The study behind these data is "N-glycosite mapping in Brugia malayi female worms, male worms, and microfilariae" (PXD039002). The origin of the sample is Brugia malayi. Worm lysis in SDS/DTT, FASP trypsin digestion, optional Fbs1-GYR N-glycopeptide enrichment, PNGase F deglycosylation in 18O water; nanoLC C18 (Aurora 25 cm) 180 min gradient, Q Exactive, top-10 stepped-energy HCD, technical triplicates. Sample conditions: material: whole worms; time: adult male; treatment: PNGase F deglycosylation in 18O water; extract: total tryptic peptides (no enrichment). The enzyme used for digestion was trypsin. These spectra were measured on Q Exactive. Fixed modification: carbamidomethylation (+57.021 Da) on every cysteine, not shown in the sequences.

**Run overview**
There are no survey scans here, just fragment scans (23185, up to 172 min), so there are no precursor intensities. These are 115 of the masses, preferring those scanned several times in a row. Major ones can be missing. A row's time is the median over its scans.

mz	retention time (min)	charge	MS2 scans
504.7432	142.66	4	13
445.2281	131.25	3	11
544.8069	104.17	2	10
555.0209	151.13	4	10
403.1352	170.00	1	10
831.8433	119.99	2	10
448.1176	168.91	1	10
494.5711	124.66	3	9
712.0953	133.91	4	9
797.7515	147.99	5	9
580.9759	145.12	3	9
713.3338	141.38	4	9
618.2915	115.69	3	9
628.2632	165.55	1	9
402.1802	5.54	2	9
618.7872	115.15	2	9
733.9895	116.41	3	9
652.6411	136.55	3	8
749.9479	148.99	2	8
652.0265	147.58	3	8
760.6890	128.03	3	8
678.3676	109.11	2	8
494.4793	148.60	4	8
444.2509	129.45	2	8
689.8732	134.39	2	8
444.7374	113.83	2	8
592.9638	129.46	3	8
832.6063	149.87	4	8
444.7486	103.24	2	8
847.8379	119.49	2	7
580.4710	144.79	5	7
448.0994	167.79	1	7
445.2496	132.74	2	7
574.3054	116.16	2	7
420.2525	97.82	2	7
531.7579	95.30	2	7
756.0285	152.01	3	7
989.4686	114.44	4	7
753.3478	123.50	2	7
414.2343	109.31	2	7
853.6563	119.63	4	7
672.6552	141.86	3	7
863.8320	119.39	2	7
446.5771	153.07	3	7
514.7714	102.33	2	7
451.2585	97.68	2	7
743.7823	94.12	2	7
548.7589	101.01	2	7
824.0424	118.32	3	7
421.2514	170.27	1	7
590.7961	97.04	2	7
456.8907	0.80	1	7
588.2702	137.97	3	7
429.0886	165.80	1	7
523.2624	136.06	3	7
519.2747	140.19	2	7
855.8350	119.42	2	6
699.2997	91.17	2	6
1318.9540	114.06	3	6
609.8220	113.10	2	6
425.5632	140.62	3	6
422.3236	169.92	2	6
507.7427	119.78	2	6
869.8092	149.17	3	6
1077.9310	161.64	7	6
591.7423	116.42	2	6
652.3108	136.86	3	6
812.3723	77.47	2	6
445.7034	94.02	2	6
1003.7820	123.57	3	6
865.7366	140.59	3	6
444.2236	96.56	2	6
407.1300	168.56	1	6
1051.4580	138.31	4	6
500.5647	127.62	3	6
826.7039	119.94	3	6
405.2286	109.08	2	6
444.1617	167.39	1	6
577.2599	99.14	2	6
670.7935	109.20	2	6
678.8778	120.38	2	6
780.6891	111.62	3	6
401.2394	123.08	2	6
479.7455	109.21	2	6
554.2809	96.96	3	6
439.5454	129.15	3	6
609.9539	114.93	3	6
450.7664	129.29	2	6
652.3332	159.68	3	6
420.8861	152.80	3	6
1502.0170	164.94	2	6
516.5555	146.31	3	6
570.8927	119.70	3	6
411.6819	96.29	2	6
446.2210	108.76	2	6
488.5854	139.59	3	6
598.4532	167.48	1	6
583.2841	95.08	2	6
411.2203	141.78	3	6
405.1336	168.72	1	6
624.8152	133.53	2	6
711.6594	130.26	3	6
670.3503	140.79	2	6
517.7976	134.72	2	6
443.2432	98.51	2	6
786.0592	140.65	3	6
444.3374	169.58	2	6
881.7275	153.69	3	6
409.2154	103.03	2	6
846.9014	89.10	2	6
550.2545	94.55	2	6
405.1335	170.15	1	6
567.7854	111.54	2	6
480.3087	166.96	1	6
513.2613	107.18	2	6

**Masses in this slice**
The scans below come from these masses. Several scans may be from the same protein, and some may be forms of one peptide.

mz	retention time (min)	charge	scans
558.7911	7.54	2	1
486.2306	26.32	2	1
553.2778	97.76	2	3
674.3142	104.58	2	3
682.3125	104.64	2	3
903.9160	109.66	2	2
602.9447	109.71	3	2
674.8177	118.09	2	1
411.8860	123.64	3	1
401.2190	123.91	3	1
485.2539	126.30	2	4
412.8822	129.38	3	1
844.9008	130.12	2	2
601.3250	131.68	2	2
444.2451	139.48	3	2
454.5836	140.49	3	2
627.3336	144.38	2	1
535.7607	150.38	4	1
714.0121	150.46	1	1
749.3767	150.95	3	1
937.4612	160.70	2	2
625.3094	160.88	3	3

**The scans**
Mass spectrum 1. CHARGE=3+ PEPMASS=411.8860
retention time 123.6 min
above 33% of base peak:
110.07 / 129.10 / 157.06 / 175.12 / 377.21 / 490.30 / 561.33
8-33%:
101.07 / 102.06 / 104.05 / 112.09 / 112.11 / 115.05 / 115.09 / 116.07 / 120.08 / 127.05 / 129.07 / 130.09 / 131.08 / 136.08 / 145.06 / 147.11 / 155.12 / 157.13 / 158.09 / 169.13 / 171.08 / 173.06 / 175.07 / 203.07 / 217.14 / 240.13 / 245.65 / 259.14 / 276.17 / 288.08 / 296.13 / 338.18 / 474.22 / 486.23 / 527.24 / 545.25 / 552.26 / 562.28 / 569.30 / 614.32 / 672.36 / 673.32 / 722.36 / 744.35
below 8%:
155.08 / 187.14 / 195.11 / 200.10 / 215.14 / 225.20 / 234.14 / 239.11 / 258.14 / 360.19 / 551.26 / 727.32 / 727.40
Annotated peaks: 175.12 -> y1 +R | 276.17 -> y2 +T | 377.21 -> y3 +T | 490.30 -> y4 +I | 245.65 -> y4(2+) | 561.33 -> y5 +A | 258.14 -> b2 +KE | 474.22 -> b4 +SE | 545.25 -> b5 +A | 673.32 -> b6 +Q | 744.35 -> b7 +A | 158.09 -> y1-NH3 | 259.14 -> y2-NH3 | 360.19 -> y3-NH3 | 672.36 -> y6-NH3 | 240.13 -> b2-H2O | 527.24 -> b5-H2O | 727.32 -> b7-NH3 | 101.07 -> Q immonium | 102.06 -> E immonium | 112.09 -> R-NH3 immonium
Best candidate: KESEAQAITTR, probability 99%
Protein: BMA-UNC-54 (bma-unc-54.2, A0A0K0JD94)

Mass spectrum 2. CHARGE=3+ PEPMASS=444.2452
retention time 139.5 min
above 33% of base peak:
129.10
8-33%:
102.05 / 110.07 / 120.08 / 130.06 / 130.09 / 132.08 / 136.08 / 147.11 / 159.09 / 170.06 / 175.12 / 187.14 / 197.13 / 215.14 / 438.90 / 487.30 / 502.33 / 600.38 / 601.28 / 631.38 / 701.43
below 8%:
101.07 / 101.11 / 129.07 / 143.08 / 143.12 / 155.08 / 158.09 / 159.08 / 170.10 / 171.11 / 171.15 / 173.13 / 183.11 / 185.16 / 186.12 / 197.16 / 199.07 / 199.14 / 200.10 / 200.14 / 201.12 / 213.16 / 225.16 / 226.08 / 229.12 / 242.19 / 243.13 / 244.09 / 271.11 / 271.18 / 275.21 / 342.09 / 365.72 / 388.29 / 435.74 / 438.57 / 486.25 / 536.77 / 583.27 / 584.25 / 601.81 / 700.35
Annotated peaks: 147.11 -> y1 +K | 275.21 -> y2 +K | 388.29 -> y3 +L | 502.33 -> y4 +N | 631.38 -> y5 +E | 365.72 -> y6(2+) +V | 601.81 -> y10(2+) | 242.19 -> b2 +KI | 486.25 -> b4 +EN[+0.9840] | 601.28 -> b5 +D | 700.35 -> b6 +V | 129.10 -> y1-H2O | 130.09 -> y1-NH3 | 225.16 -> b2-NH3 | 583.27 -> b5-H2O | 584.25 -> b5-NH3 | 101.11 -> a1 | 438.57 -> parent-NH3(3+) | 102.05 -> E immonium | 438.90 -> parent-NH3(3+) iso1
Best candidate: KIEN[+0.9840]DVENLKK, probability 95%
Protein: BMA-UNC-54 (bma-unc-54.2, A0A0K0JD94)

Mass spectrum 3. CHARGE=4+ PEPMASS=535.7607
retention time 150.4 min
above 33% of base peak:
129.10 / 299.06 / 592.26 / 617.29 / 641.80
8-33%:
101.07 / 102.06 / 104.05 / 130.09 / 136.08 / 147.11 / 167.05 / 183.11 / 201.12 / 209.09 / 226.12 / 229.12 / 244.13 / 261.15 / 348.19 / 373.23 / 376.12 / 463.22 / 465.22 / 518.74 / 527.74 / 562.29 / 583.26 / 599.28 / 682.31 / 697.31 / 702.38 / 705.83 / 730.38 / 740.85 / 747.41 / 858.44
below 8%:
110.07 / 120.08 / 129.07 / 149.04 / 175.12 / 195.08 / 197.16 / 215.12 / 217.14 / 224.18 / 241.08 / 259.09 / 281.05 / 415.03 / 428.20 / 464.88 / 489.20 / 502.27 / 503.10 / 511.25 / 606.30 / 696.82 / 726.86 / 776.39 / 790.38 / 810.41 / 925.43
Annotated peaks: 147.11 -> y1 +K | 261.15 -> y2 +N | 348.19 -> y3 +S | 511.25 -> y4 +Y | 682.31 -> y6 +GN | 810.41 -> y7 +K | 925.43 -> y8 +D | 463.22 -> y8(2+) | 527.74 -> y9(2+) +E | 592.26 -> y10(2+) +E | 641.80 -> y11(2+) +V | 428.20 -> y11(3+) | 705.83 -> y12(2+) +Q | 373.23 -> b3 +KLM | 502.27 -> b4 +E | 617.29 -> b5 +D | 730.38 -> b6 +L | 858.44 -> b7 +Q | 129.10 -> y1-H2O | 130.09 -> y1-NH3 | 244.13 -> y2-NH3 | 518.74 -> y9-H2O(2+) | 583.26 -> y10-H2O(2+) | 696.82 -> y12-H2O(2+) | 697.31 -> y12-NH3(2+) | 224.18 -> b2-H2O | 599.28 -> b5-H2O | 201.12 -> int. DL-CO | 229.12 -> int. DL | 241.08 -> int. EE-H2O | 259.09 -> int. EE | 376.12 -> int. MED | 489.20 -> int. LMED | 101.07 -> Q immonium | 102.06 -> E immonium | 104.05 -> M immonium | 136.08 -> Y immonium
Best candidate: KLMEDLQVEEDKGNYSNK, probability 99%
Protein: BMA-UNC-54 (bma-unc-54.2, A0A0K0JD94)

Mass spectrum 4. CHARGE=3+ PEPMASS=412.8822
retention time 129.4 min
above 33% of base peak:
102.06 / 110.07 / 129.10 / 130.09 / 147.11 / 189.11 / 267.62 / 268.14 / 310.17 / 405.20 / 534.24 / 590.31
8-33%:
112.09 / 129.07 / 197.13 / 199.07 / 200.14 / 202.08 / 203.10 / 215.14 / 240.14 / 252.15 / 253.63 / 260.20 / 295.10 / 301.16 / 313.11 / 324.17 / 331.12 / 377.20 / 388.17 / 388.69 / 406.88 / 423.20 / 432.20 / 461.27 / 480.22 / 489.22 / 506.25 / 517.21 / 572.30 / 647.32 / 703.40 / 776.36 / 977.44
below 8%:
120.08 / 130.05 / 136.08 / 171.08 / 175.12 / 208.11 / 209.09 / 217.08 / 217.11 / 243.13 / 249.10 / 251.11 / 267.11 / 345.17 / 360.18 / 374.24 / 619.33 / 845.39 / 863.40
Annotated peaks: 147.11 -> y1 +K | 260.20 -> y2 +L | 374.24 -> y3 +N | 461.27 -> y4 +S | 590.31 -> y5 +E | 703.40 -> y6 +I | 268.14 -> b2 +[-17.0265]-QR | 405.20 -> b3 +H | 203.10 -> b3(2+) | 534.24 -> b4 +E | 267.62 -> b4(2+) | 647.32 -> b5 +I | 324.17 -> b5(2+) | 776.36 -> b6 +E | 388.69 -> b6(2+) | 863.40 -> b7 +S | 432.20 -> b7(2+) | 977.44 -> b8 +N | 489.22 -> b8(2+) | 129.10 -> y1-H2O | 130.09 -> y1-NH3 | 572.30 -> y5-H2O | 251.11 -> b2-NH3 | 388.17 -> b3-NH3 | 517.21 -> b4-NH3 | 845.39 -> b7-H2O | 423.20 -> b7-H2O(2+) | 480.22 -> b8-H2O(2+) | 240.14 -> a2 | 377.20 -> a3 | 506.25 -> a4 | 619.33 -> a5 | 406.88 -> parent-H2O(3+) | 199.07 -> int. ES-H2O | 202.08 -> int. SN | 215.14 -> int. EI-CO | 217.08 -> int. ES | 243.13 -> int. EI | 249.10 -> int. HE-H2O | 267.11 -> int. HE | 313.11 -> int. ESN-H2O | 331.12 -> int. ESN | 102.06 -> E immonium | 110.07 -> H immonium | 112.09 -> R-NH3 immonium
Best candidate: [-17.0265]-QRHEIESNLK, probability 99%
Protein: BMA-UNC-54 (bma-unc-54.2, A0A0K0JD94)

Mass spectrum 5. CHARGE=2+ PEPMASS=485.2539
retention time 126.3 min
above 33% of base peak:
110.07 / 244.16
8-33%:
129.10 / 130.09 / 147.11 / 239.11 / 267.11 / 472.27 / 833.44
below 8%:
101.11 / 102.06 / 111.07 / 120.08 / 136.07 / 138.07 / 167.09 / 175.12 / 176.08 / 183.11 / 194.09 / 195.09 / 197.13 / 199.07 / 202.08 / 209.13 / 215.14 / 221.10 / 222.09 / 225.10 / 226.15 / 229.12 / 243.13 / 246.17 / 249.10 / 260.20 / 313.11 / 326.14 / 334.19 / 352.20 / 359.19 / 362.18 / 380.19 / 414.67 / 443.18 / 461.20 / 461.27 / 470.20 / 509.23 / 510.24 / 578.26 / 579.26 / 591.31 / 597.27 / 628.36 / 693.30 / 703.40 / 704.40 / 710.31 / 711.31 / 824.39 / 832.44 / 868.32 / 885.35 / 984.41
Relative to scan 4, this peptide measures about 267.13 Da lighter. Recurring here: scan 4's y1, y2, y4 and y6. Moved by the same mass: scan 4's b4 to 267.11 (b2 here), b5 to 380.19 (b3 here), b6 to 509.23 (b4 here), b8 to 710.31 (b6 here).
Annotated peaks: 147.11 -> y1 +K | 260.20 -> y2 +L | 461.27 -> y4 +SN | 703.40 -> y6 +IE | 832.44 -> y7 +E | 267.11 -> b2 +HE | 380.19 -> b3 +I | 509.23 -> b4 +E | 710.31 -> b6 +SN | 129.10 -> y1-H2O | 130.09 -> y1-NH3 | 249.10 -> b2-H2O | 362.18 -> b3-H2O | 578.26 -> b5-H2O | 239.11 -> a2 | 202.08 -> int. SN | 243.13 -> int. EI | 101.11 -> K immonium | 102.06 -> E immonium | 110.07 -> H immonium
Best candidate: HEIESNLK, probability 99%
Protein: BMA-UNC-54 (bma-unc-54.2, A0A0K0JD94)
Likely co-fragmented peptide: ITHSCNDGVIDPK/3 at m/z 485.90, with 215.14 -> b2 | 244.16 -> y2 | 352.20 -> b3 | 359.19 -> y3 | 472.27 -> y4 | 628.36 -> y6 | 885.35 -> b8 | 984.41 -> b9

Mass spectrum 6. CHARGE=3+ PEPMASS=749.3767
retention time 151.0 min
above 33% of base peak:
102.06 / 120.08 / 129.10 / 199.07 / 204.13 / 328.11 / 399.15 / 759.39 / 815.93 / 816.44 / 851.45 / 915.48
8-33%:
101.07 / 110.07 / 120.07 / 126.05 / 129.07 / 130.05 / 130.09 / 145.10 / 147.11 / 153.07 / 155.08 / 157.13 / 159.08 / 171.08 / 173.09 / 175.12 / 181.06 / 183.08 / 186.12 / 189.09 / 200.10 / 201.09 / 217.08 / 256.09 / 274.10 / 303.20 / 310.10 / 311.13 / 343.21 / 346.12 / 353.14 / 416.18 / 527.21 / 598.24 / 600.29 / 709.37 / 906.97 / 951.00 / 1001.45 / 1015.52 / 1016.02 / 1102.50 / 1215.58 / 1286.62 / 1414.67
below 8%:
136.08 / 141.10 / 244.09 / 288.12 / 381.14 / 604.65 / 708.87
Annotated peaks: 147.11 -> y1 +K | 204.13 -> y2 +G | 303.20 -> y3 +V | 708.87 -> y12(2+) | 759.39 -> y13(2+) +T | 815.93 -> y14(2+) +I | 851.45 -> y15(2+) +A | 915.48 -> y16(2+) +Q | 951.00 -> y17(2+) +A | 1015.52 -> y18(2+) +E | 217.08 -> b2 +ES | 346.12 -> b3 +E | 129.10 -> y1-H2O | 130.09 -> y1-NH3 | 186.12 -> y2-H2O | 906.97 -> y16-NH3(2+) | 199.07 -> b2-H2O | 328.11 -> b3-H2O | 399.15 -> b4-H2O | 527.21 -> b5-H2O | 598.24 -> b6-H2O | 102.06 -> a1 | 189.09 -> a2 | 173.09 -> int. EA-CO | 183.08 -> int. EA-H2O | 200.10 -> int. AQ | 201.09 -> int. EA | 244.09 -> int. QD | 288.12 -> int. SEA | 416.18 -> int. SEAQ | 101.07 -> Q immonium | 709.37 -> y12(2+) iso1 | 816.44 -> y14(2+) iso1 | 1016.02 -> y18(2+) iso1
Best candidate: ESEAQAITTRLEEEQDLVGK, probability 99%
Protein: BMA-UNC-54 (bma-unc-54.2, A0A0K0JD94)

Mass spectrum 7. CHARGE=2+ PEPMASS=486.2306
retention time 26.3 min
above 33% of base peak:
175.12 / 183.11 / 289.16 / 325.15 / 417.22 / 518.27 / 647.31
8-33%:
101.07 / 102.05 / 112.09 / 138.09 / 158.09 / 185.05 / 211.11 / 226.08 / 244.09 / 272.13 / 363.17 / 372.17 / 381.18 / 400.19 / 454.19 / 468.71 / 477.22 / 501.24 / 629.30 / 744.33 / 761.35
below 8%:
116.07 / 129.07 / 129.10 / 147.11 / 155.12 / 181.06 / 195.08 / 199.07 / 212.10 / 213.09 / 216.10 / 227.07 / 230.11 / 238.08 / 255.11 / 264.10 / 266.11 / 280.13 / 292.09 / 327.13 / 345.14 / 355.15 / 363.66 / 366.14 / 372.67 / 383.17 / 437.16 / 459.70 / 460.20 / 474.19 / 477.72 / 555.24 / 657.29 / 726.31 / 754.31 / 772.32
Annotated peaks: 175.12 -> y1 +R | 289.16 -> y2 +N | 417.22 -> y3 +Q | 518.27 -> y4 +T | 647.31 -> y5 +E | 761.35 -> y6 +N | 381.18 -> y6(2+) | 211.11 -> b2 +[-17.0265]-QV | 325.15 -> b3 +N | 454.19 -> b4 +E | 555.24 -> b5 +T | 158.09 -> y1-NH3 | 272.13 -> y2-NH3 | 400.19 -> y3-NH3 | 501.24 -> y4-NH3 | 629.30 -> y5-H2O | 744.33 -> y6-NH3 | 372.17 -> y6-H2O(2+) | 372.67 -> y6-NH3(2+) | 437.16 -> b4-NH3 | 183.11 -> a2 | 477.22 -> parent-H2O(2+) | 477.72 -> parent-NH3(2+) | 212.10 -> int. TQ-H2O | 216.10 -> int. NE-CO | 226.08 -> int. NE-H2O | 230.11 -> int. TQ | 244.09 -> int. NE | 327.13 -> int. NET-H2O | 345.14 -> int. NET | 101.07 -> Q immonium | 102.05 -> E immonium | 112.09 -> R-NH3 immonium
Best candidate: [-17.0265]-QVNETQNR, probability 99%
Protein: BMA-UNC-54 (bma-unc-54.2, A0A0K0JD94)

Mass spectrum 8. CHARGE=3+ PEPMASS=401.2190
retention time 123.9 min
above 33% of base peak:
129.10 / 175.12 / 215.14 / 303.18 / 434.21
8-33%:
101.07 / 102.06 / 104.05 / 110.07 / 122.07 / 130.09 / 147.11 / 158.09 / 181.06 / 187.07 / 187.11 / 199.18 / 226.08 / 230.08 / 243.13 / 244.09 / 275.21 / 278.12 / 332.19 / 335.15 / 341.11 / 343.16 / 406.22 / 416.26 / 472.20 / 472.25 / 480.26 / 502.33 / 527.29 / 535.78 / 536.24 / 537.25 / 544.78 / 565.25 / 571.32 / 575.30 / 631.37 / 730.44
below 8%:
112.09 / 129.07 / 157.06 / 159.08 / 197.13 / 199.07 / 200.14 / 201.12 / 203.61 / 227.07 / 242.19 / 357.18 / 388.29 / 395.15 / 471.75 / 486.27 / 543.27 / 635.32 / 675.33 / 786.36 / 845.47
Against scan 2, this peptide measures about 129.08 Da lighter. Shared peaks include that scan's y1, y2, y3, y4 and y5. Shifted by that mass: that scan's b4 to 357.18 (b3 here), b5 to 472.20 (b4 here).
Annotated peaks: 147.11 -> y1 +K | 275.21 -> y2 +K | 388.29 -> y3 +L | 502.33 -> y4 +N | 631.37 -> y5 +E | 730.44 -> y6 +V | 845.47 -> y7 +D | 480.26 -> y8(2+) +N | 544.78 -> y9(2+) +E | 243.13 -> b2 +IE | 357.18 -> b3 +N | 472.20 -> b4 +D | 129.10 -> y1-H2O | 130.09 -> y1-NH3 | 471.75 -> y8-NH3(2+) | 535.78 -> y9-H2O(2+) | 215.14 -> a2 | 343.16 -> int. VEN | 102.06 -> E immonium
Best candidate: IENDVENLKK, probability 99%
Protein: BMA-UNC-54 (bma-unc-54.2, A0A0K0JD94)

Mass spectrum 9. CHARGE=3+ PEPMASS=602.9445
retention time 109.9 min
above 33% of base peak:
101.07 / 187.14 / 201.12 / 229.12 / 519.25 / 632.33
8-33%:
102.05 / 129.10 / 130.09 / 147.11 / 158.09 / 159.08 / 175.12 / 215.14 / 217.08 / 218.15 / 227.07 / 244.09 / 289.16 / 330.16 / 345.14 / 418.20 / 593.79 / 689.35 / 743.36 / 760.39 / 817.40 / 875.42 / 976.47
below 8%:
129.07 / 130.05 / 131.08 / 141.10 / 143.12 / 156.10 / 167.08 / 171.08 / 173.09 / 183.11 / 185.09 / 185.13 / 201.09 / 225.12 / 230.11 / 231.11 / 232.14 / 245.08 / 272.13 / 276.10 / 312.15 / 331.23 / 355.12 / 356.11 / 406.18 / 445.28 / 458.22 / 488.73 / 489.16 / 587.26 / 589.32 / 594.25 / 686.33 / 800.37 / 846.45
Annotated peaks: 147.11 -> y1 +K | 218.15 -> y2 +A | 331.23 -> y3 +I | 445.28 -> y4 +N | 689.35 -> y6 +DE | 817.40 -> y7 +Q | 215.14 -> b2 +TL | 458.22 -> b4 +QD | 587.26 -> b5 +E | 129.10 -> y1-H2O | 130.09 -> y1-NH3 | 201.12 -> y2-NH3 | 800.37 -> y7-NH3 | 187.14 -> a2 | 101.07 -> Q immonium | 102.05 -> E immonium
Best candidate: TLQDEM[+15.9949]QQQDENIAK, probability 98%
Protein: BMA-UNC-54 (bma-unc-54.2, A0A0K0JD94)
Likely co-fragmented peptide: DLTDQLTEGGR/2 at m/z 602.79, with 175.12 -> y1 | 229.12 -> b2 | 232.14 -> y2 | 289.16 -> y3 | 330.16 -> b3 | 418.20 -> y4 | 519.25 -> y5 | 632.33 -> y6 | 686.33 -> b6 | 760.39 -> y7 | 875.42 -> y8 | 976.47 -> y9

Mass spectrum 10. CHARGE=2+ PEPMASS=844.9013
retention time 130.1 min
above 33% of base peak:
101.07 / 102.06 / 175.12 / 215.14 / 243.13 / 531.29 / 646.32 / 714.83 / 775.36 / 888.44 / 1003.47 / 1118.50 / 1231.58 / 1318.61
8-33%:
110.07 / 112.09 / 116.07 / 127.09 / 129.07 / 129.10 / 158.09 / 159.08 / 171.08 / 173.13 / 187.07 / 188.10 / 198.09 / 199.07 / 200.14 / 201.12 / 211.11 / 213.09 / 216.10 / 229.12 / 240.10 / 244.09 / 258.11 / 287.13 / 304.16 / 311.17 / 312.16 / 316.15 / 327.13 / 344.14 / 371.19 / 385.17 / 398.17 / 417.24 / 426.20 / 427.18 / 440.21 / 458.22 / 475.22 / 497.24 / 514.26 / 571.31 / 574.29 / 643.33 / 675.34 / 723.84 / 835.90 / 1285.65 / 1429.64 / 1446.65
Annotated peaks: 175.12 -> y1 +R | 304.16 -> y2 +E | 417.24 -> y3 +L | 531.29 -> y4 +N | 646.32 -> y5 +D | 775.36 -> y6 +E | 888.44 -> y7 +L | 1003.47 -> y8 +D | 1118.50 -> y9 +D | 1231.58 -> y10 +L | 1318.61 -> y11 +S | 723.84 -> y12(2+) +Q | 243.13 -> b2 +LE | 371.19 -> b3 +Q | 458.22 -> b4 +S | 571.31 -> b5 +L | 158.09 -> y1-NH3 | 287.13 -> y2-NH3 | 514.26 -> y4-NH3 | 1429.64 -> y12-NH3 | 714.83 -> y12-H2O(2+) | 440.21 -> b4-H2O | 215.14 -> a2 | 835.90 -> parent-H2O(2+) | 173.13 -> int. SL-CO | 188.10 -> int. QS-CO | 198.09 -> int. QS-H2O | 201.12 -> int. SL | 216.10 -> int. QS | 229.12 -> int. LD | 240.10 -> int. EQ-H2O | 258.11 -> int. EQ | 316.15 -> int. SLD | 344.14 -> int. LDD | 101.07 -> Q immonium | 102.06 -> E immonium | 112.09 -> R-NH3 immonium
Best candidate: LEQSLDDLEDNLER, probability 99%
Protein: BMA-UNC-54 (bma-unc-54.2, A0A0K0JD94)

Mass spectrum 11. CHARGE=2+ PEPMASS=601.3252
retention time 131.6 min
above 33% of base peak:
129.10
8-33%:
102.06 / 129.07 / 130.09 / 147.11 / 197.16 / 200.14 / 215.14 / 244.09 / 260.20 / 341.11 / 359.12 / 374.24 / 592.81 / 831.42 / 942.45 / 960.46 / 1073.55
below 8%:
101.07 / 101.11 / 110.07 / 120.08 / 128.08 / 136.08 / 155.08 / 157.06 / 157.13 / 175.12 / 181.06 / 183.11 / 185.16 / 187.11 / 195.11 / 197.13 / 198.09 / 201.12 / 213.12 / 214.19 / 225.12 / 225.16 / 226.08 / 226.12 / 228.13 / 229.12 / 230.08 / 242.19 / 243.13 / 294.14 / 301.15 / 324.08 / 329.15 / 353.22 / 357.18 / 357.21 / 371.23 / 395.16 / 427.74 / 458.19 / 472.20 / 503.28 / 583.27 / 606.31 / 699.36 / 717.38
Annotated peaks: 147.11 -> y1 +K | 260.20 -> y2 +L | 374.24 -> y3 +N | 503.28 -> y4 +E | 717.38 -> y6 +DV | 831.42 -> y7 +N | 960.46 -> y8 +E | 1073.55 -> y9 +I | 242.19 -> b2 +KI | 371.23 -> b3 +E | 699.36 -> b6 +NDV | 942.45 -> b8 +EN | 129.10 -> y1-H2O | 130.09 -> y1-NH3 | 357.21 -> y3-NH3 | 225.16 -> b2-NH3 | 353.22 -> b3-H2O | 583.27 -> b5-NH3 | 101.11 -> a1 | 214.19 -> a2 | 592.81 -> parent-NH3(2+) | 329.15 -> int. NDV | 341.11 -> int. END-H2O | 357.18 -> int. IEN | 359.12 -> int. END | 458.19 -> int. ENDV | 472.20 -> int. IEND | 102.06 -> E immonium
Best candidate: KIENDVENLK, probability 99%
Protein: BMA-UNC-54 (bma-unc-54.2, A0A0K0JD94)

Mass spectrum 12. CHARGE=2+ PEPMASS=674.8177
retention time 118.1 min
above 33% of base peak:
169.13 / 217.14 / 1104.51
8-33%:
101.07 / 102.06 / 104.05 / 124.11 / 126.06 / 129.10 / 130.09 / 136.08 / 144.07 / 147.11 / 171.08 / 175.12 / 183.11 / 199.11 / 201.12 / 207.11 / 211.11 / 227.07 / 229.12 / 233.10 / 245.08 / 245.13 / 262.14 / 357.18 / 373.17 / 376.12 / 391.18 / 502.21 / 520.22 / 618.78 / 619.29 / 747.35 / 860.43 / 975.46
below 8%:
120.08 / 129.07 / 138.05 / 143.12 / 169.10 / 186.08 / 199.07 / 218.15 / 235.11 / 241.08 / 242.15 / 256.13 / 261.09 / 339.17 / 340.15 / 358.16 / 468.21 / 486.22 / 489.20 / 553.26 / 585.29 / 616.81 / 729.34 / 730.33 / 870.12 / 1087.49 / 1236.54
Annotated peaks: 147.11 -> y1 +K | 262.14 -> y2 +D | 391.18 -> y3 +E | 520.22 -> y4 +E | 619.29 -> y5 +V | 747.35 -> y6 +Q | 860.43 -> y7 +L | 975.46 -> y8 +D | 1104.51 -> y9 +E | 245.13 -> b2 +LM | 489.20 -> b4 +ED | 1087.49 -> b9 | 129.10 -> y1-H2O | 130.09 -> y1-NH3 | 373.17 -> y3-H2O | 502.21 -> y4-H2O | 729.34 -> y6-H2O | 217.14 -> a2 | 201.12 -> int. DL-CO | 227.07 -> int. ED-H2O | 229.12 -> int. DL | 233.10 -> int. ME-CO | 242.15 -> int. LQ | 245.08 -> int. ED | 261.09 -> int. ME | 340.15 -> int. EDL-H2O | 357.18 -> int. DLQ | 358.16 -> int. EDL | 376.12 -> int. MED | 486.22 -> int. EDLQ | 101.07 -> Q immonium | 102.06 -> E immonium | 104.05 -> M immonium
Best candidate: LMEDLQVEEDK, probability 99%
Protein: BMA-UNC-54 (bma-unc-54.2, A0A0K0JD94)

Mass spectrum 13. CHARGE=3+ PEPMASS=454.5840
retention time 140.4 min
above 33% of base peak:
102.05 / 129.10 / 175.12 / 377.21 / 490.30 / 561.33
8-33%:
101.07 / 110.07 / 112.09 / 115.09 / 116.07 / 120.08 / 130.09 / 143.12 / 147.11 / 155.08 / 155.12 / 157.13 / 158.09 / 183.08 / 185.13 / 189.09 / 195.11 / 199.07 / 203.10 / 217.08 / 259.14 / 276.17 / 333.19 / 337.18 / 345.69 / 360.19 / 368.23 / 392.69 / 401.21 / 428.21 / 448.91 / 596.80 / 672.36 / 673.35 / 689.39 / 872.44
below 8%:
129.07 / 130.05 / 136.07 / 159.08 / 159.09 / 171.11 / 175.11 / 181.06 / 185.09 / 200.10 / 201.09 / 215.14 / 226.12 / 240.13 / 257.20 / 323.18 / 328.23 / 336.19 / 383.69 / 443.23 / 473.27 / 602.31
Against scan 1, this peptide measures about 128.09 Da heavier. The peaks in common include that scan's y1, y2, y3, y4 and y5. Shifted by that mass: that scan's b4 to 602.31 (b5 here), b5 to 673.35 (b6 here), b7 to 872.44 (b8 here).
Annotated peaks: 175.12 -> y1 +R | 276.17 -> y2 +T | 377.21 -> y3 +T | 490.30 -> y4 +I | 561.33 -> y5 +A | 689.39 -> y6 +Q | 257.20 -> b2 +KK | 129.10 -> b2(2+) | 473.27 -> b4 +ES | 602.31 -> b5 +E | 673.35 -> b6 +A | 337.18 -> b6(2+) | 401.21 -> b7(2+) +Q | 872.44 -> b8 +A | 158.09 -> y1-NH3 | 259.14 -> y2-NH3 | 360.19 -> y3-NH3 | 672.36 -> y6-NH3 | 336.19 -> y6-H2O(2+) | 368.23 -> b3-H2O | 392.69 -> b7-NH3(2+) | 428.21 -> b8-NH3(2+) | 448.91 -> parent-NH3(3+) | 157.13 -> int. AI-CO | 175.11 -> int. TT-CO | 183.08 -> int. EA-H2O | 185.09 -> int. TT-H2O | 185.13 -> int. AI | 189.09 -> int. ES-CO | 199.07 -> int. ES-H2O | 200.10 -> int. AQ | 201.09 -> int. EA | 203.10 -> int. TT | 215.14 -> int. IT | 217.08 -> int. ES | 101.07 -> Q immonium | 102.05 -> E immonium | 112.09 -> R-NH3 immonium
Best candidate: KKESEAQAITTR, probability 99%
Protein: BMA-UNC-54 (bma-unc-54.2, A0A0K0JD94)

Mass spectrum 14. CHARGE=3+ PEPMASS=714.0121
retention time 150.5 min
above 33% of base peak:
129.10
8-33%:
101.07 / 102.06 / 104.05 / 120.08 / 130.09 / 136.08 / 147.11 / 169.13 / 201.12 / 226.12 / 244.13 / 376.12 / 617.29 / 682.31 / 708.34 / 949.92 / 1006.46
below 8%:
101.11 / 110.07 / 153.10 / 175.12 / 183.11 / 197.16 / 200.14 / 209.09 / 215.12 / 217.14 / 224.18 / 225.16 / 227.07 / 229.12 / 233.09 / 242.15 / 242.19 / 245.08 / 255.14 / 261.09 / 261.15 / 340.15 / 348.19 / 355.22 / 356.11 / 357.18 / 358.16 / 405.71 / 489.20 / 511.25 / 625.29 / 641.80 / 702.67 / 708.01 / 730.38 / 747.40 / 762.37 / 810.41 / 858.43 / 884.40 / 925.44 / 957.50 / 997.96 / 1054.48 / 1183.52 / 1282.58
The same neutral mass as scan 3, at another charge and at about the same time. The peaks in common include that scan's y1, y2, y3, y4, y6, y7, y8 and y11(2+).
Annotated peaks: 147.11 -> y1 +K | 261.15 -> y2 +N | 348.19 -> y3 +S | 511.25 -> y4 +Y | 625.29 -> y5 +N | 682.31 -> y6 +G | 810.41 -> y7 +K | 405.71 -> y7(2+) | 925.44 -> y8 +D | 1054.48 -> y9 +E | 1183.52 -> y10 +E | 1282.58 -> y11 +V | 641.80 -> y11(2+) | 762.37 -> y13(2+) +LQ | 884.40 -> y15(2+) +ED | 949.92 -> y16(2+) +M | 1006.46 -> y17(2+) +L | 242.19 -> b2 +KL | 617.29 -> b5 +MED | 730.38 -> b6 +L | 858.43 -> b7 +Q | 957.50 -> b8 +V | 129.10 -> y1-H2O | 130.09 -> y1-NH3 | 244.13 -> y2-NH3 | 997.96 -> y17-NH3(2+) | 224.18 -> b2-H2O | 225.16 -> b2-NH3 | 355.22 -> b3-H2O | 357.18 -> b6-NH3(2+) | 101.11 -> a1 | 708.01 -> parent-H2O(3+) | 708.34 -> parent-NH3(3+) | 201.12 -> int. DL-CO | 227.07 -> int. ED-H2O | 229.12 -> int. DL | 233.09 -> int. ME-CO | 242.15 -> int. LQ | 245.08 -> int. ED | 261.09 -> int. ME | 340.15 -> int. EDL-H2O | 358.16 -> int. EDL | 376.12 -> int. MED | 489.20 -> int. LMED | 101.07 -> Q immonium | 102.06 -> E immonium | 104.05 -> M immonium | 136.08 -> Y immonium
Best candidate: KLMEDLQVEEDKGNYSNK, probability 99%
Protein: BMA-UNC-54 (bma-unc-54.2, A0A0K0JD94)

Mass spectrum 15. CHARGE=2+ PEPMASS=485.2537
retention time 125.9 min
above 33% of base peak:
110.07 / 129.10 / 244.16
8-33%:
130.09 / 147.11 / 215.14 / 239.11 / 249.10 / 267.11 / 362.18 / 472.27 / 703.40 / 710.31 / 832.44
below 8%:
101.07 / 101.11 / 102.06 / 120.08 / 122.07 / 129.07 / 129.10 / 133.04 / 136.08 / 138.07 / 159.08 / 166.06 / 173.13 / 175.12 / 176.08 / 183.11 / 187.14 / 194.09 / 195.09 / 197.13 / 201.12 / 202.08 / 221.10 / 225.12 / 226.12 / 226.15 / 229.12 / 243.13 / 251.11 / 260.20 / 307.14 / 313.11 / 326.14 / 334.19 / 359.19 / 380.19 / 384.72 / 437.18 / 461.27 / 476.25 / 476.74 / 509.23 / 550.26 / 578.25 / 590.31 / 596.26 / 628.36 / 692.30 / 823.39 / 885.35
Same precursor as scan 5 and at about the same time. The peaks in common include scan 5's b3, b4, b6, y1, y2, y4, y6 and y7.
Annotated peaks: 147.11 -> y1 +K | 260.20 -> y2 +L | 461.27 -> y4 +SN | 590.31 -> y5 +E | 703.40 -> y6 +I | 832.44 -> y7 +E | 267.11 -> b2 +HE | 380.19 -> b3 +I | 509.23 -> b4 +E | 596.26 -> b5 +S | 710.31 -> b6 +N | 823.39 -> b7 +L | 129.10 -> y1-H2O | 130.09 -> y1-NH3 | 249.10 -> b2-H2O | 362.18 -> b3-H2O | 578.25 -> b5-H2O | 692.30 -> b6-H2O | 239.11 -> a2 | 476.25 -> parent-H2O(2+) | 476.74 -> parent-NH3(2+) | 202.08 -> int. SN | 225.12 -> int. EI-H2O | 243.13 -> int. EI | 101.11 -> K immonium | 102.06 -> E immonium | 110.07 -> H immonium
Best candidate: HEIESNLK, probability 99%
Protein: BMA-UNC-54 (bma-unc-54.2, A0A0K0JD94)
Likely co-fragmented peptide: ITHSCNDGVIDPK/3 at m/z 485.90, with 215.14 -> b2 | 244.16 -> y2 | 359.19 -> y3 | 472.27 -> y4 | 628.36 -> y6 | 885.35 -> b8

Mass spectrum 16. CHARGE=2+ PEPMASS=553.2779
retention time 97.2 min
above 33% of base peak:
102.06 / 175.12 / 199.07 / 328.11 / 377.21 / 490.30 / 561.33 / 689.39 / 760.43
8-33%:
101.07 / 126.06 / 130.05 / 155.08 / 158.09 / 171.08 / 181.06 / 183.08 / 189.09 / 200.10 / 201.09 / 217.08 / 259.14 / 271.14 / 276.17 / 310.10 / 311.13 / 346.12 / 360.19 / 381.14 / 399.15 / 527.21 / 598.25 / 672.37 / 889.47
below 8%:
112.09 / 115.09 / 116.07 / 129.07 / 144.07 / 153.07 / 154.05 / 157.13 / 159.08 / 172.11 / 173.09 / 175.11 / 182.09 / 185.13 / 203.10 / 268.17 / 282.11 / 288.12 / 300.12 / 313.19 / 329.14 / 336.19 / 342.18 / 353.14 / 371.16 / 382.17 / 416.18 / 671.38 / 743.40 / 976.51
Relative to scan 1, the neutral mass is about 128.09 Da lighter. The peaks in common include scan 1's y1, y2, y3, y4 and y5. Moved by the same mass: scan 1's b4 to 346.12 (b3 here).
Annotated peaks: 175.12 -> y1 +R | 276.17 -> y2 +T | 377.21 -> y3 +T | 490.30 -> y4 +I | 561.33 -> y5 +A | 689.39 -> y6 +Q | 760.43 -> y7 +A | 889.47 -> y8 +E | 976.51 -> y9 +S | 217.08 -> b2 +ES | 346.12 -> b3 +E | 158.09 -> y1-NH3 | 259.14 -> y2-NH3 | 360.19 -> y3-NH3 | 671.38 -> y6-H2O | 672.37 -> y6-NH3 | 336.19 -> y6-H2O(2+) | 743.40 -> y7-NH3 | 199.07 -> b2-H2O | 328.11 -> b3-H2O | 399.15 -> b4-H2O | 527.21 -> b5-H2O | 598.25 -> b6-H2O | 102.06 -> a1 | 189.09 -> a2 | 157.13 -> int. AI-CO | 172.11 -> int. AQ-CO | 173.09 -> int. EA-CO | 175.11 -> int. TT-CO | 183.08 -> int. EA-H2O | 185.13 -> int. AI | 200.10 -> int. AQ | 201.09 -> int. EA | 203.10 -> int. TT | 271.14 -> int. AQA | 288.12 -> int. SEA | 311.13 -> int. EAQ-H2O | 313.19 -> int. QAI | 329.14 -> int. EAQ | 416.18 -> int. SEAQ | 101.07 -> Q immonium | 112.09 -> R-NH3 immonium
Best candidate: ESEAQAITTR, probability 99%
Protein: BMA-UNC-54 (bma-unc-54.2, A0A0K0JD94)

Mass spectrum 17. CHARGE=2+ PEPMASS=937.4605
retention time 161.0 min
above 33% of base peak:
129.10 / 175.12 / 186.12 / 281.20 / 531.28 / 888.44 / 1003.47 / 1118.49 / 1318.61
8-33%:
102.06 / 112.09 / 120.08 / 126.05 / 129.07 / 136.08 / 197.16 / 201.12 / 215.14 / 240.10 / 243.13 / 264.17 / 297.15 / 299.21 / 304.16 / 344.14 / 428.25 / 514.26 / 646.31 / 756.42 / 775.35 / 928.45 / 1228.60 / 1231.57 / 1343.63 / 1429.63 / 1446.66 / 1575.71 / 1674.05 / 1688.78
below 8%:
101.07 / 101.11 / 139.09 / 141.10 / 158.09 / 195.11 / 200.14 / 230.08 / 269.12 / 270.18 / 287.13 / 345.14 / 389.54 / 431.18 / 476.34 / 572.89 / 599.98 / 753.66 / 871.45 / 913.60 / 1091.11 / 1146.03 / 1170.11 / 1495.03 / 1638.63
Compared with scan 10, this peptide measures about 185.12 Da heavier. Recurring here: scan 10's y4, y5, y6, y7, y8, y9, y10 and y11. Moved by the same mass: scan 10's b2 to 428.25 (b4 here), b5 to 756.42 (b7 here).
Annotated peaks: 175.12 -> y1 +R | 304.16 -> y2 +E | 531.28 -> y4 +NL | 646.31 -> y5 +D | 775.35 -> y6 +E | 888.44 -> y7 +L | 1003.47 -> y8 +D | 1118.49 -> y9 +D | 1231.57 -> y10 +L | 1318.61 -> y11 +S | 1446.66 -> y12 +Q | 1575.71 -> y13 +E | 1688.78 -> y14 +L | 186.12 -> b2 +GK | 299.21 -> b3 +L | 428.25 -> b4 +E | 756.42 -> b7 +QSL | 871.45 -> b8 +D | 1228.60 -> b11 +DLE | 1343.63 -> b12 +D | 158.09 -> y1-NH3 | 287.13 -> y2-NH3 | 514.26 -> y4-NH3 | 1429.63 -> y12-NH3 | 281.20 -> b3-H2O | 928.45 -> parent-H2O(2+) | 201.12 -> int. SL | 215.14 -> int. LE-CO | 230.08 -> int. DN | 243.13 -> int. LE | 344.14 -> int. LDD | 345.14 -> int. EQS | 431.18 -> int. SLDD | 101.07 -> Q immonium | 101.11 -> K immonium | 102.06 -> E immonium | 112.09 -> R-NH3 immonium
Best candidate: GKLEQSLDDLEDNLER, probability 99%
Protein: BMA-UNC-54 (bma-unc-54.2, A0A0K0JD94)

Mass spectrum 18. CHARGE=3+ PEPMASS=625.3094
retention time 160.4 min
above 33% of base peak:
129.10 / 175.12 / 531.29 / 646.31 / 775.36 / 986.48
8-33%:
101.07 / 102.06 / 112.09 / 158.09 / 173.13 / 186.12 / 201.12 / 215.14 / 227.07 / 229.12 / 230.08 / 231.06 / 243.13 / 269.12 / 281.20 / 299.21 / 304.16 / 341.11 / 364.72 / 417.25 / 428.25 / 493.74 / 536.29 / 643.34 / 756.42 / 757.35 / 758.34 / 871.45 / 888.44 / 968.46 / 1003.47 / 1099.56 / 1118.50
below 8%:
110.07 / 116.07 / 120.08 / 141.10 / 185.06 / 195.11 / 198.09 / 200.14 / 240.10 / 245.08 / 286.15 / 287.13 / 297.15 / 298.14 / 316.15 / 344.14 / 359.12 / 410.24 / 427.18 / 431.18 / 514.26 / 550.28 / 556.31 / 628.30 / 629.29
Same neutral mass as scan 17, in a different charge state. The peaks in common include that scan's y1, y2, y4, y5, y6, y7, y8 and y9.
Annotated peaks: 175.12 -> y1 +R | 304.16 -> y2 +E | 417.25 -> y3 +L | 531.29 -> y4 +N | 646.31 -> y5 +D | 775.36 -> y6 +E | 888.44 -> y7 +L | 1003.47 -> y8 +D | 1118.50 -> y9 +D | 186.12 -> b2 +GK | 299.21 -> b3 +L | 428.25 -> b4 +E | 556.31 -> b5 +Q | 643.34 -> b6 +S | 756.42 -> b7 +L | 871.45 -> b8 +D | 986.48 -> b9 +D | 493.74 -> b9(2+) | 1099.56 -> b10 +L | 550.28 -> b10(2+) | 158.09 -> y1-NH3 | 286.15 -> y2-H2O | 287.13 -> y2-NH3 | 514.26 -> y4-NH3 | 628.30 -> y5-H2O | 629.29 -> y5-NH3 | 757.35 -> y6-H2O | 758.34 -> y6-NH3 | 281.20 -> b3-H2O | 141.10 -> b3-H2O(2+) | 410.24 -> b4-H2O | 968.46 -> b9-H2O | 173.13 -> int. SL-CO | 201.12 -> int. SL | 215.14 -> int. LE-CO | 227.07 -> int. ED-H2O | 229.12 -> int. LD | 230.08 -> int. DN | 231.06 -> int. DD | 243.13 -> int. LE | 245.08 -> int. ED | 298.14 -> int. SLD-H2O | 316.15 -> int. SLD | 341.11 -> int. EDN-H2O | 344.14 -> int. LDD | 359.12 -> int. EDN | 431.18 -> int. SLDD | 101.07 -> Q immonium | 102.06 -> E immonium | 112.09 -> R-NH3 immonium
Best candidate: GKLEQSLDDLEDNLER, probability 99%
Protein: BMA-UNC-54 (bma-unc-54.2, A0A0K0JD94)

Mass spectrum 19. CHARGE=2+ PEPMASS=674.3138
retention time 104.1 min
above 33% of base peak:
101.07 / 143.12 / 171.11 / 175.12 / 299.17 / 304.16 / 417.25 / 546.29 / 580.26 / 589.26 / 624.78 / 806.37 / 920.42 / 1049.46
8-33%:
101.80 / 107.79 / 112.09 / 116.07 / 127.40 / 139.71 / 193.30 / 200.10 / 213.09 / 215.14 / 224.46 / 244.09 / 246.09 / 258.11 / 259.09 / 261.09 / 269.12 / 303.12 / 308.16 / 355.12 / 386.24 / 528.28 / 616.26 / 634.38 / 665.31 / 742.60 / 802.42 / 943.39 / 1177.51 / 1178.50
Annotated peaks: 175.12 -> y1 +R | 304.16 -> y2 +E | 417.25 -> y3 +I | 546.29 -> y4 +E | 806.37 -> y6 +ME | 920.42 -> y7 +N | 1049.46 -> y8 +E | 1177.51 -> y9 +Q | 589.26 -> y9(2+) | 624.78 -> y10(2+) +A | 171.11 -> b2 +VA | 299.17 -> b3 +Q | 528.28 -> y4-H2O | 580.26 -> y9-H2O(2+) | 616.26 -> y10-NH3(2+) | 143.12 -> a2 | 665.31 -> parent-H2O(2+) | 200.10 -> int. AQ | 244.09 -> int. EN | 246.09 -> int. NM | 258.11 -> int. QE | 259.09 -> int. EE | 261.09 -> int. ME | 101.07 -> Q immonium | 112.09 -> R-NH3 immonium
Best candidate: VAQENMEEIER, probability 99%
Protein: BMA-UNC-54 (bma-unc-54.2, A0A0K0JD94)

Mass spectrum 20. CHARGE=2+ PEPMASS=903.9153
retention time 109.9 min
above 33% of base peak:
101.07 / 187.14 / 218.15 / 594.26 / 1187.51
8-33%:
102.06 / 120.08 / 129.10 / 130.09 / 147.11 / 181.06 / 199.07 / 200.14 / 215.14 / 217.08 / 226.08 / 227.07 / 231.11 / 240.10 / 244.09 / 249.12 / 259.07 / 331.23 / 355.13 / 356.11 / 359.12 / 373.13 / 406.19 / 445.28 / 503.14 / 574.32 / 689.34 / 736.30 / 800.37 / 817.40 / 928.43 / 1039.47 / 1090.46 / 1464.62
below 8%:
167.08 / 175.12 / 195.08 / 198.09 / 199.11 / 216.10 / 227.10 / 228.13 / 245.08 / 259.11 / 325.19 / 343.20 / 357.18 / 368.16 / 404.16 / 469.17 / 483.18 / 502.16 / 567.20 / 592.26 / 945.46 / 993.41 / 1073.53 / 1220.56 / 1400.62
The same neutral mass as scan 9, in a different charge state and at about the same time. The peaks in common include that scan's b2, y1, y2, y3, y4, y6 and y7.
Annotated peaks: 147.11 -> y1 +K | 218.15 -> y2 +A | 331.23 -> y3 +I | 445.28 -> y4 +N | 574.32 -> y5 +E | 689.34 -> y6 +D | 817.40 -> y7 +Q | 945.46 -> y8 +Q | 1073.53 -> y9 +Q | 1220.56 -> y10 +M[+15.9949] | 1464.62 -> y12 +DE | 215.14 -> b2 +TL | 343.20 -> b3 +Q | 129.10 -> y1-H2O | 130.09 -> y1-NH3 | 200.14 -> y2-H2O | 800.37 -> y7-NH3 | 928.43 -> y8-NH3 | 1400.62 -> y12-CH4SO | 325.19 -> b3-H2O | 187.14 -> a2 | 355.13 -> int. QDE-H2O | 357.18 -> int. LQD | 359.12 -> int. DEN | 373.13 -> int. QDE | 404.16 -> int. M[+15.9949]QQ | 101.07 -> Q immonium | 102.06 -> E immonium
Best candidate: TLQDEM[+15.9949]QQQDENIAK, probability 99%
Protein: BMA-UNC-54 (bma-unc-54.2, A0A0K0JD94)

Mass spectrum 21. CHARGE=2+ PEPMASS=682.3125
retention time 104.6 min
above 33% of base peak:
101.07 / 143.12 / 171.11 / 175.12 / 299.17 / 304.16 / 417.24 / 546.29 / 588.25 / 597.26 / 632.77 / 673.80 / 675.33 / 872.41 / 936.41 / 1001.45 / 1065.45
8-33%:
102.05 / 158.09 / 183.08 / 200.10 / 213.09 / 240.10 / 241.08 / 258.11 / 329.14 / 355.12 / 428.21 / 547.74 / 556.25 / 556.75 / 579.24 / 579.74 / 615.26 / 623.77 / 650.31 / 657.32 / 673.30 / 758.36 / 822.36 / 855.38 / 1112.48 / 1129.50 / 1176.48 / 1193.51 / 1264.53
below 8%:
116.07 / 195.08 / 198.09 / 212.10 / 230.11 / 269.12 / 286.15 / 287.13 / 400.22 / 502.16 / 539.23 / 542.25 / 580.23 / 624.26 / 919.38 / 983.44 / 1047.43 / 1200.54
Relative to scan 19, this peptide measures about 16.00 Da heavier. Recurring here: scan 19's b2, b3, y1, y2, y3 and y4. Shifted by that mass, divided by the ion's charge: that scan's y6 to 822.36, y7 to 936.41, y8 to 1065.45, y9 to 1193.51, y9(2+) to 597.26.
Annotated peaks: 175.12 -> y1 +R | 304.16 -> y2 +E | 417.24 -> y3 +I | 546.29 -> y4 +E | 675.33 -> y5 +E | 822.36 -> y6 +M[+15.9949] | 936.41 -> y7 +N | 1065.45 -> y8 +E | 1193.51 -> y9 +Q | 597.26 -> y9(2+) | 1264.53 -> y10 +A | 632.77 -> y10(2+) | 171.11 -> b2 +VA | 299.17 -> b3 +Q | 428.21 -> b4 +E | 542.25 -> b5 +N | 158.09 -> y1-NH3 | 286.15 -> y2-H2O | 287.13 -> y2-NH3 | 400.22 -> y3-NH3 | 657.32 -> y5-H2O | 758.36 -> y6-CH4SO | 872.41 -> y7-CH4SO | 919.38 -> y7-NH3 | 1001.45 -> y8-CH4SO | 1047.43 -> y8-H2O | 1129.50 -> y9-CH4SO | 1176.48 -> y9-NH3 | 588.25 -> y9-H2O(2+) | 1200.54 -> y10-CH4SO | 623.77 -> y10-H2O(2+) | 624.26 -> y10-NH3(2+) | 143.12 -> a2 | 650.31 -> parent-CH4SO(2+) | 673.30 -> parent-H2O(2+) | 673.80 -> parent-NH3(2+) | 200.10 -> int. AQ | 230.11 -> int. QE-CO | 240.10 -> int. QE-H2O | 258.11 -> int. QE | 329.14 -> int. AQE | 101.07 -> Q immonium | 102.05 -> E immonium
Best candidate: VAQENM[+15.9949]EEIER, probability 99%
Protein: BMA-UNC-54 (bma-unc-54.2, A0A0K0JD94)

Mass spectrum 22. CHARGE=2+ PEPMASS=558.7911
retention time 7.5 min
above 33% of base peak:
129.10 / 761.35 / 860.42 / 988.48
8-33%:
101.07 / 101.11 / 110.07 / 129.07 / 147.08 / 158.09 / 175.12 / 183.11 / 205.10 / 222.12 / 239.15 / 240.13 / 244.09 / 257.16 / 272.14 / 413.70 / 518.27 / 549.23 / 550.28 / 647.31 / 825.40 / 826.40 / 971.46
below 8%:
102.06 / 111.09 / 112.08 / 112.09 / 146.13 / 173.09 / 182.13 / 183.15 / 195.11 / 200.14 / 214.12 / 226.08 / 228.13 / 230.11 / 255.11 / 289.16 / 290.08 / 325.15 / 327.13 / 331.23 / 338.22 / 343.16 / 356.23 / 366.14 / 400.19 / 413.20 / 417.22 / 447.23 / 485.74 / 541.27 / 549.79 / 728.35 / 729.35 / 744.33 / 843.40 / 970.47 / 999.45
Against scan 7, the neutral mass is about 145.12 Da heavier. Shared peaks include scan 7's y1, y2, y3, y4, y5 and y6. Shifted by that mass: scan 7's b2 to 356.23 (b3 here).
Annotated peaks: 175.12 -> y1 +R | 289.16 -> y2 +N | 417.22 -> y3 +Q | 518.27 -> y4 +T | 647.31 -> y5 +E | 761.35 -> y6 +N | 860.42 -> y7 +V | 988.48 -> y8 +Q | 257.16 -> b2 +KQ | 356.23 -> b3 +V | 158.09 -> y1-NH3 | 272.14 -> y2-NH3 | 400.19 -> y3-NH3 | 744.33 -> y6-NH3 | 843.40 -> y7-NH3 | 970.47 -> y8-H2O | 971.46 -> y8-NH3 | 485.74 -> y8-H2O(2+) | 239.15 -> b2-H2O | 240.13 -> b2-NH3 | 338.22 -> b3-H2O | 101.11 -> a1 | 549.79 -> parent-H2O(2+) | 550.28 -> parent-NH3(2+) | 200.14 -> int. QV-CO | 214.12 -> int. VN | 226.08 -> int. NE-H2O | 228.13 -> int. QV | 230.11 -> int. TQ | 244.09 -> int. NE | 325.15 -> int. VNE-H2O | 343.16 -> int. VNE | 101.07 -> Q immonium | 102.06 -> E immonium | 112.09 -> R-NH3 immonium
Best candidate: KQVNETQNR, probability 99%
Protein: BMA-UNC-54 (bma-unc-54.2, A0A0K0JD94)

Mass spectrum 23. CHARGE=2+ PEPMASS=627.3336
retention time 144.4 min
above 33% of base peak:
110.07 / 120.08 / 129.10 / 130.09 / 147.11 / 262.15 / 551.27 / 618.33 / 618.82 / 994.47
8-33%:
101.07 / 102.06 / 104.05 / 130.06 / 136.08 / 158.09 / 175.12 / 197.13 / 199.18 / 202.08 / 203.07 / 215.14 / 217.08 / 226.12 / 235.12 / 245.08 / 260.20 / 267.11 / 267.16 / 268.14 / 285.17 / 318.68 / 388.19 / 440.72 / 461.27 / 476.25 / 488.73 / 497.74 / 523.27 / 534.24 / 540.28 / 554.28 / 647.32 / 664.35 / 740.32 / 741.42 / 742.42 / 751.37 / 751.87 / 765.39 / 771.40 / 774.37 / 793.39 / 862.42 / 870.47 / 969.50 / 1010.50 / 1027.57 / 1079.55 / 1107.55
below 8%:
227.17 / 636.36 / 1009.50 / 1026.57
Compared with scan 4, the neutral mass is about 17.03 Da heavier. Recurring here: that scan's y1, y2 and y4. Shifted by that mass, divided by the ion's charge: that scan's b2 to 285.17, b4 to 551.27, b5 to 664.35, b6 to 793.39, b7(2+) to 440.72.
Annotated peaks: 147.11 -> y1 +K | 260.20 -> y2 +L | 461.27 -> y4 +SN | 969.50 -> y8 | 285.17 -> b2 +QR | 551.27 -> b4 +HE | 664.35 -> b5 +I | 793.39 -> b6 +E | 440.72 -> b7(2+) +S | 994.47 -> b8 +N | 497.74 -> b8(2+) | 1107.55 -> b9 +L | 554.28 -> b9(2+) | 129.10 -> y1-H2O | 130.09 -> y1-NH3 | 476.25 -> y8-H2O(2+) | 267.16 -> b2-H2O | 268.14 -> b2-NH3 | 534.24 -> b4-NH3 | 647.32 -> b5-NH3 | 388.19 -> b6-H2O(2+) | 862.42 -> b7-H2O | 488.73 -> b8-H2O(2+) | 101.07 -> a1 | 523.27 -> a4 | 636.36 -> a5 | 765.39 -> a6 | 1079.55 -> a9 | 618.33 -> parent-H2O(2+) | 618.82 -> parent-NH3(2+) | 202.08 -> int. SN | 217.08 -> int. ES | 267.11 -> int. HE | 102.06 -> E immonium | 110.07 -> H immonium
Best candidate: QRHEIESNLK, probability 99%
Protein: BMA-UNC-54 (bma-unc-54.2, A0A0K0JD94)

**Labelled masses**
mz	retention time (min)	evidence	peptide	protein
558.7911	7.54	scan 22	KQVNETQNR	bma-unc-54.2
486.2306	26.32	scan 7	[-17.0265]-QVNETQNR	bma-unc-54.2
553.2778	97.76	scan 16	ESEAQAITTR	bma-unc-54.2
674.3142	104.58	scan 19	VAQENMEEIER	bma-unc-54.2
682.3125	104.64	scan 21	VAQENM[+15.9949]EEIER	bma-unc-54.2
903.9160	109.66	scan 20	TLQDEM[+15.9949]QQQDENIAK	bma-unc-54.2
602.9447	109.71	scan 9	TLQDEM[+15.9949]QQQDENIAK	bma-unc-54.2
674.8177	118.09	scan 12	LMEDLQVEEDK	bma-unc-54.2
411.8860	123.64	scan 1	KESEAQAITTR	bma-unc-54.2
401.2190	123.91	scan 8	IENDVENLKK	bma-unc-54.2
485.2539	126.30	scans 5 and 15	HEIESNLK	bma-unc-54.2
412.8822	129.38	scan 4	[-17.0265]-QRHEIESNLK	bma-unc-54.2
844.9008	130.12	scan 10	LEQSLDDLEDNLER	bma-unc-54.2
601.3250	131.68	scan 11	KIENDVENLK	bma-unc-54.2
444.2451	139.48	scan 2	KIEN[+0.9840]DVENLKK	bma-unc-54.2
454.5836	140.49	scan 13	KKESEAQAITTR	bma-unc-54.2
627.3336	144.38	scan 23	QRHEIESNLK	bma-unc-54.2
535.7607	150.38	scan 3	KLMEDLQVEEDKGNYSNK	bma-unc-54.2
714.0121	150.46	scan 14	KLMEDLQVEEDKGNYSNK	bma-unc-54.2
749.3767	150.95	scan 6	ESEAQAITTRLEEEQDLVGK	bma-unc-54.2
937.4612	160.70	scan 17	GKLEQSLDDLEDNLER	bma-unc-54.2
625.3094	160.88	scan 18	GKLEQSLDDLEDNLER	bma-unc-54.2

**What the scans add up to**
- Scans 1, 2, 3, 4, 5, 6, 7, 8, 9, 10, 11, 12, 13, 14, 15, 16, 17, 18, 19, 20, 21, 22 and 23: 17 peptides of BMA-UNC-54 (bma-unc-54.2, A0A0K0JD94). These scans cover residues 949-959, 984-998, 1012-1029, 1032-1047, 1068-1110 and 1113-1121 of its 1957 residues.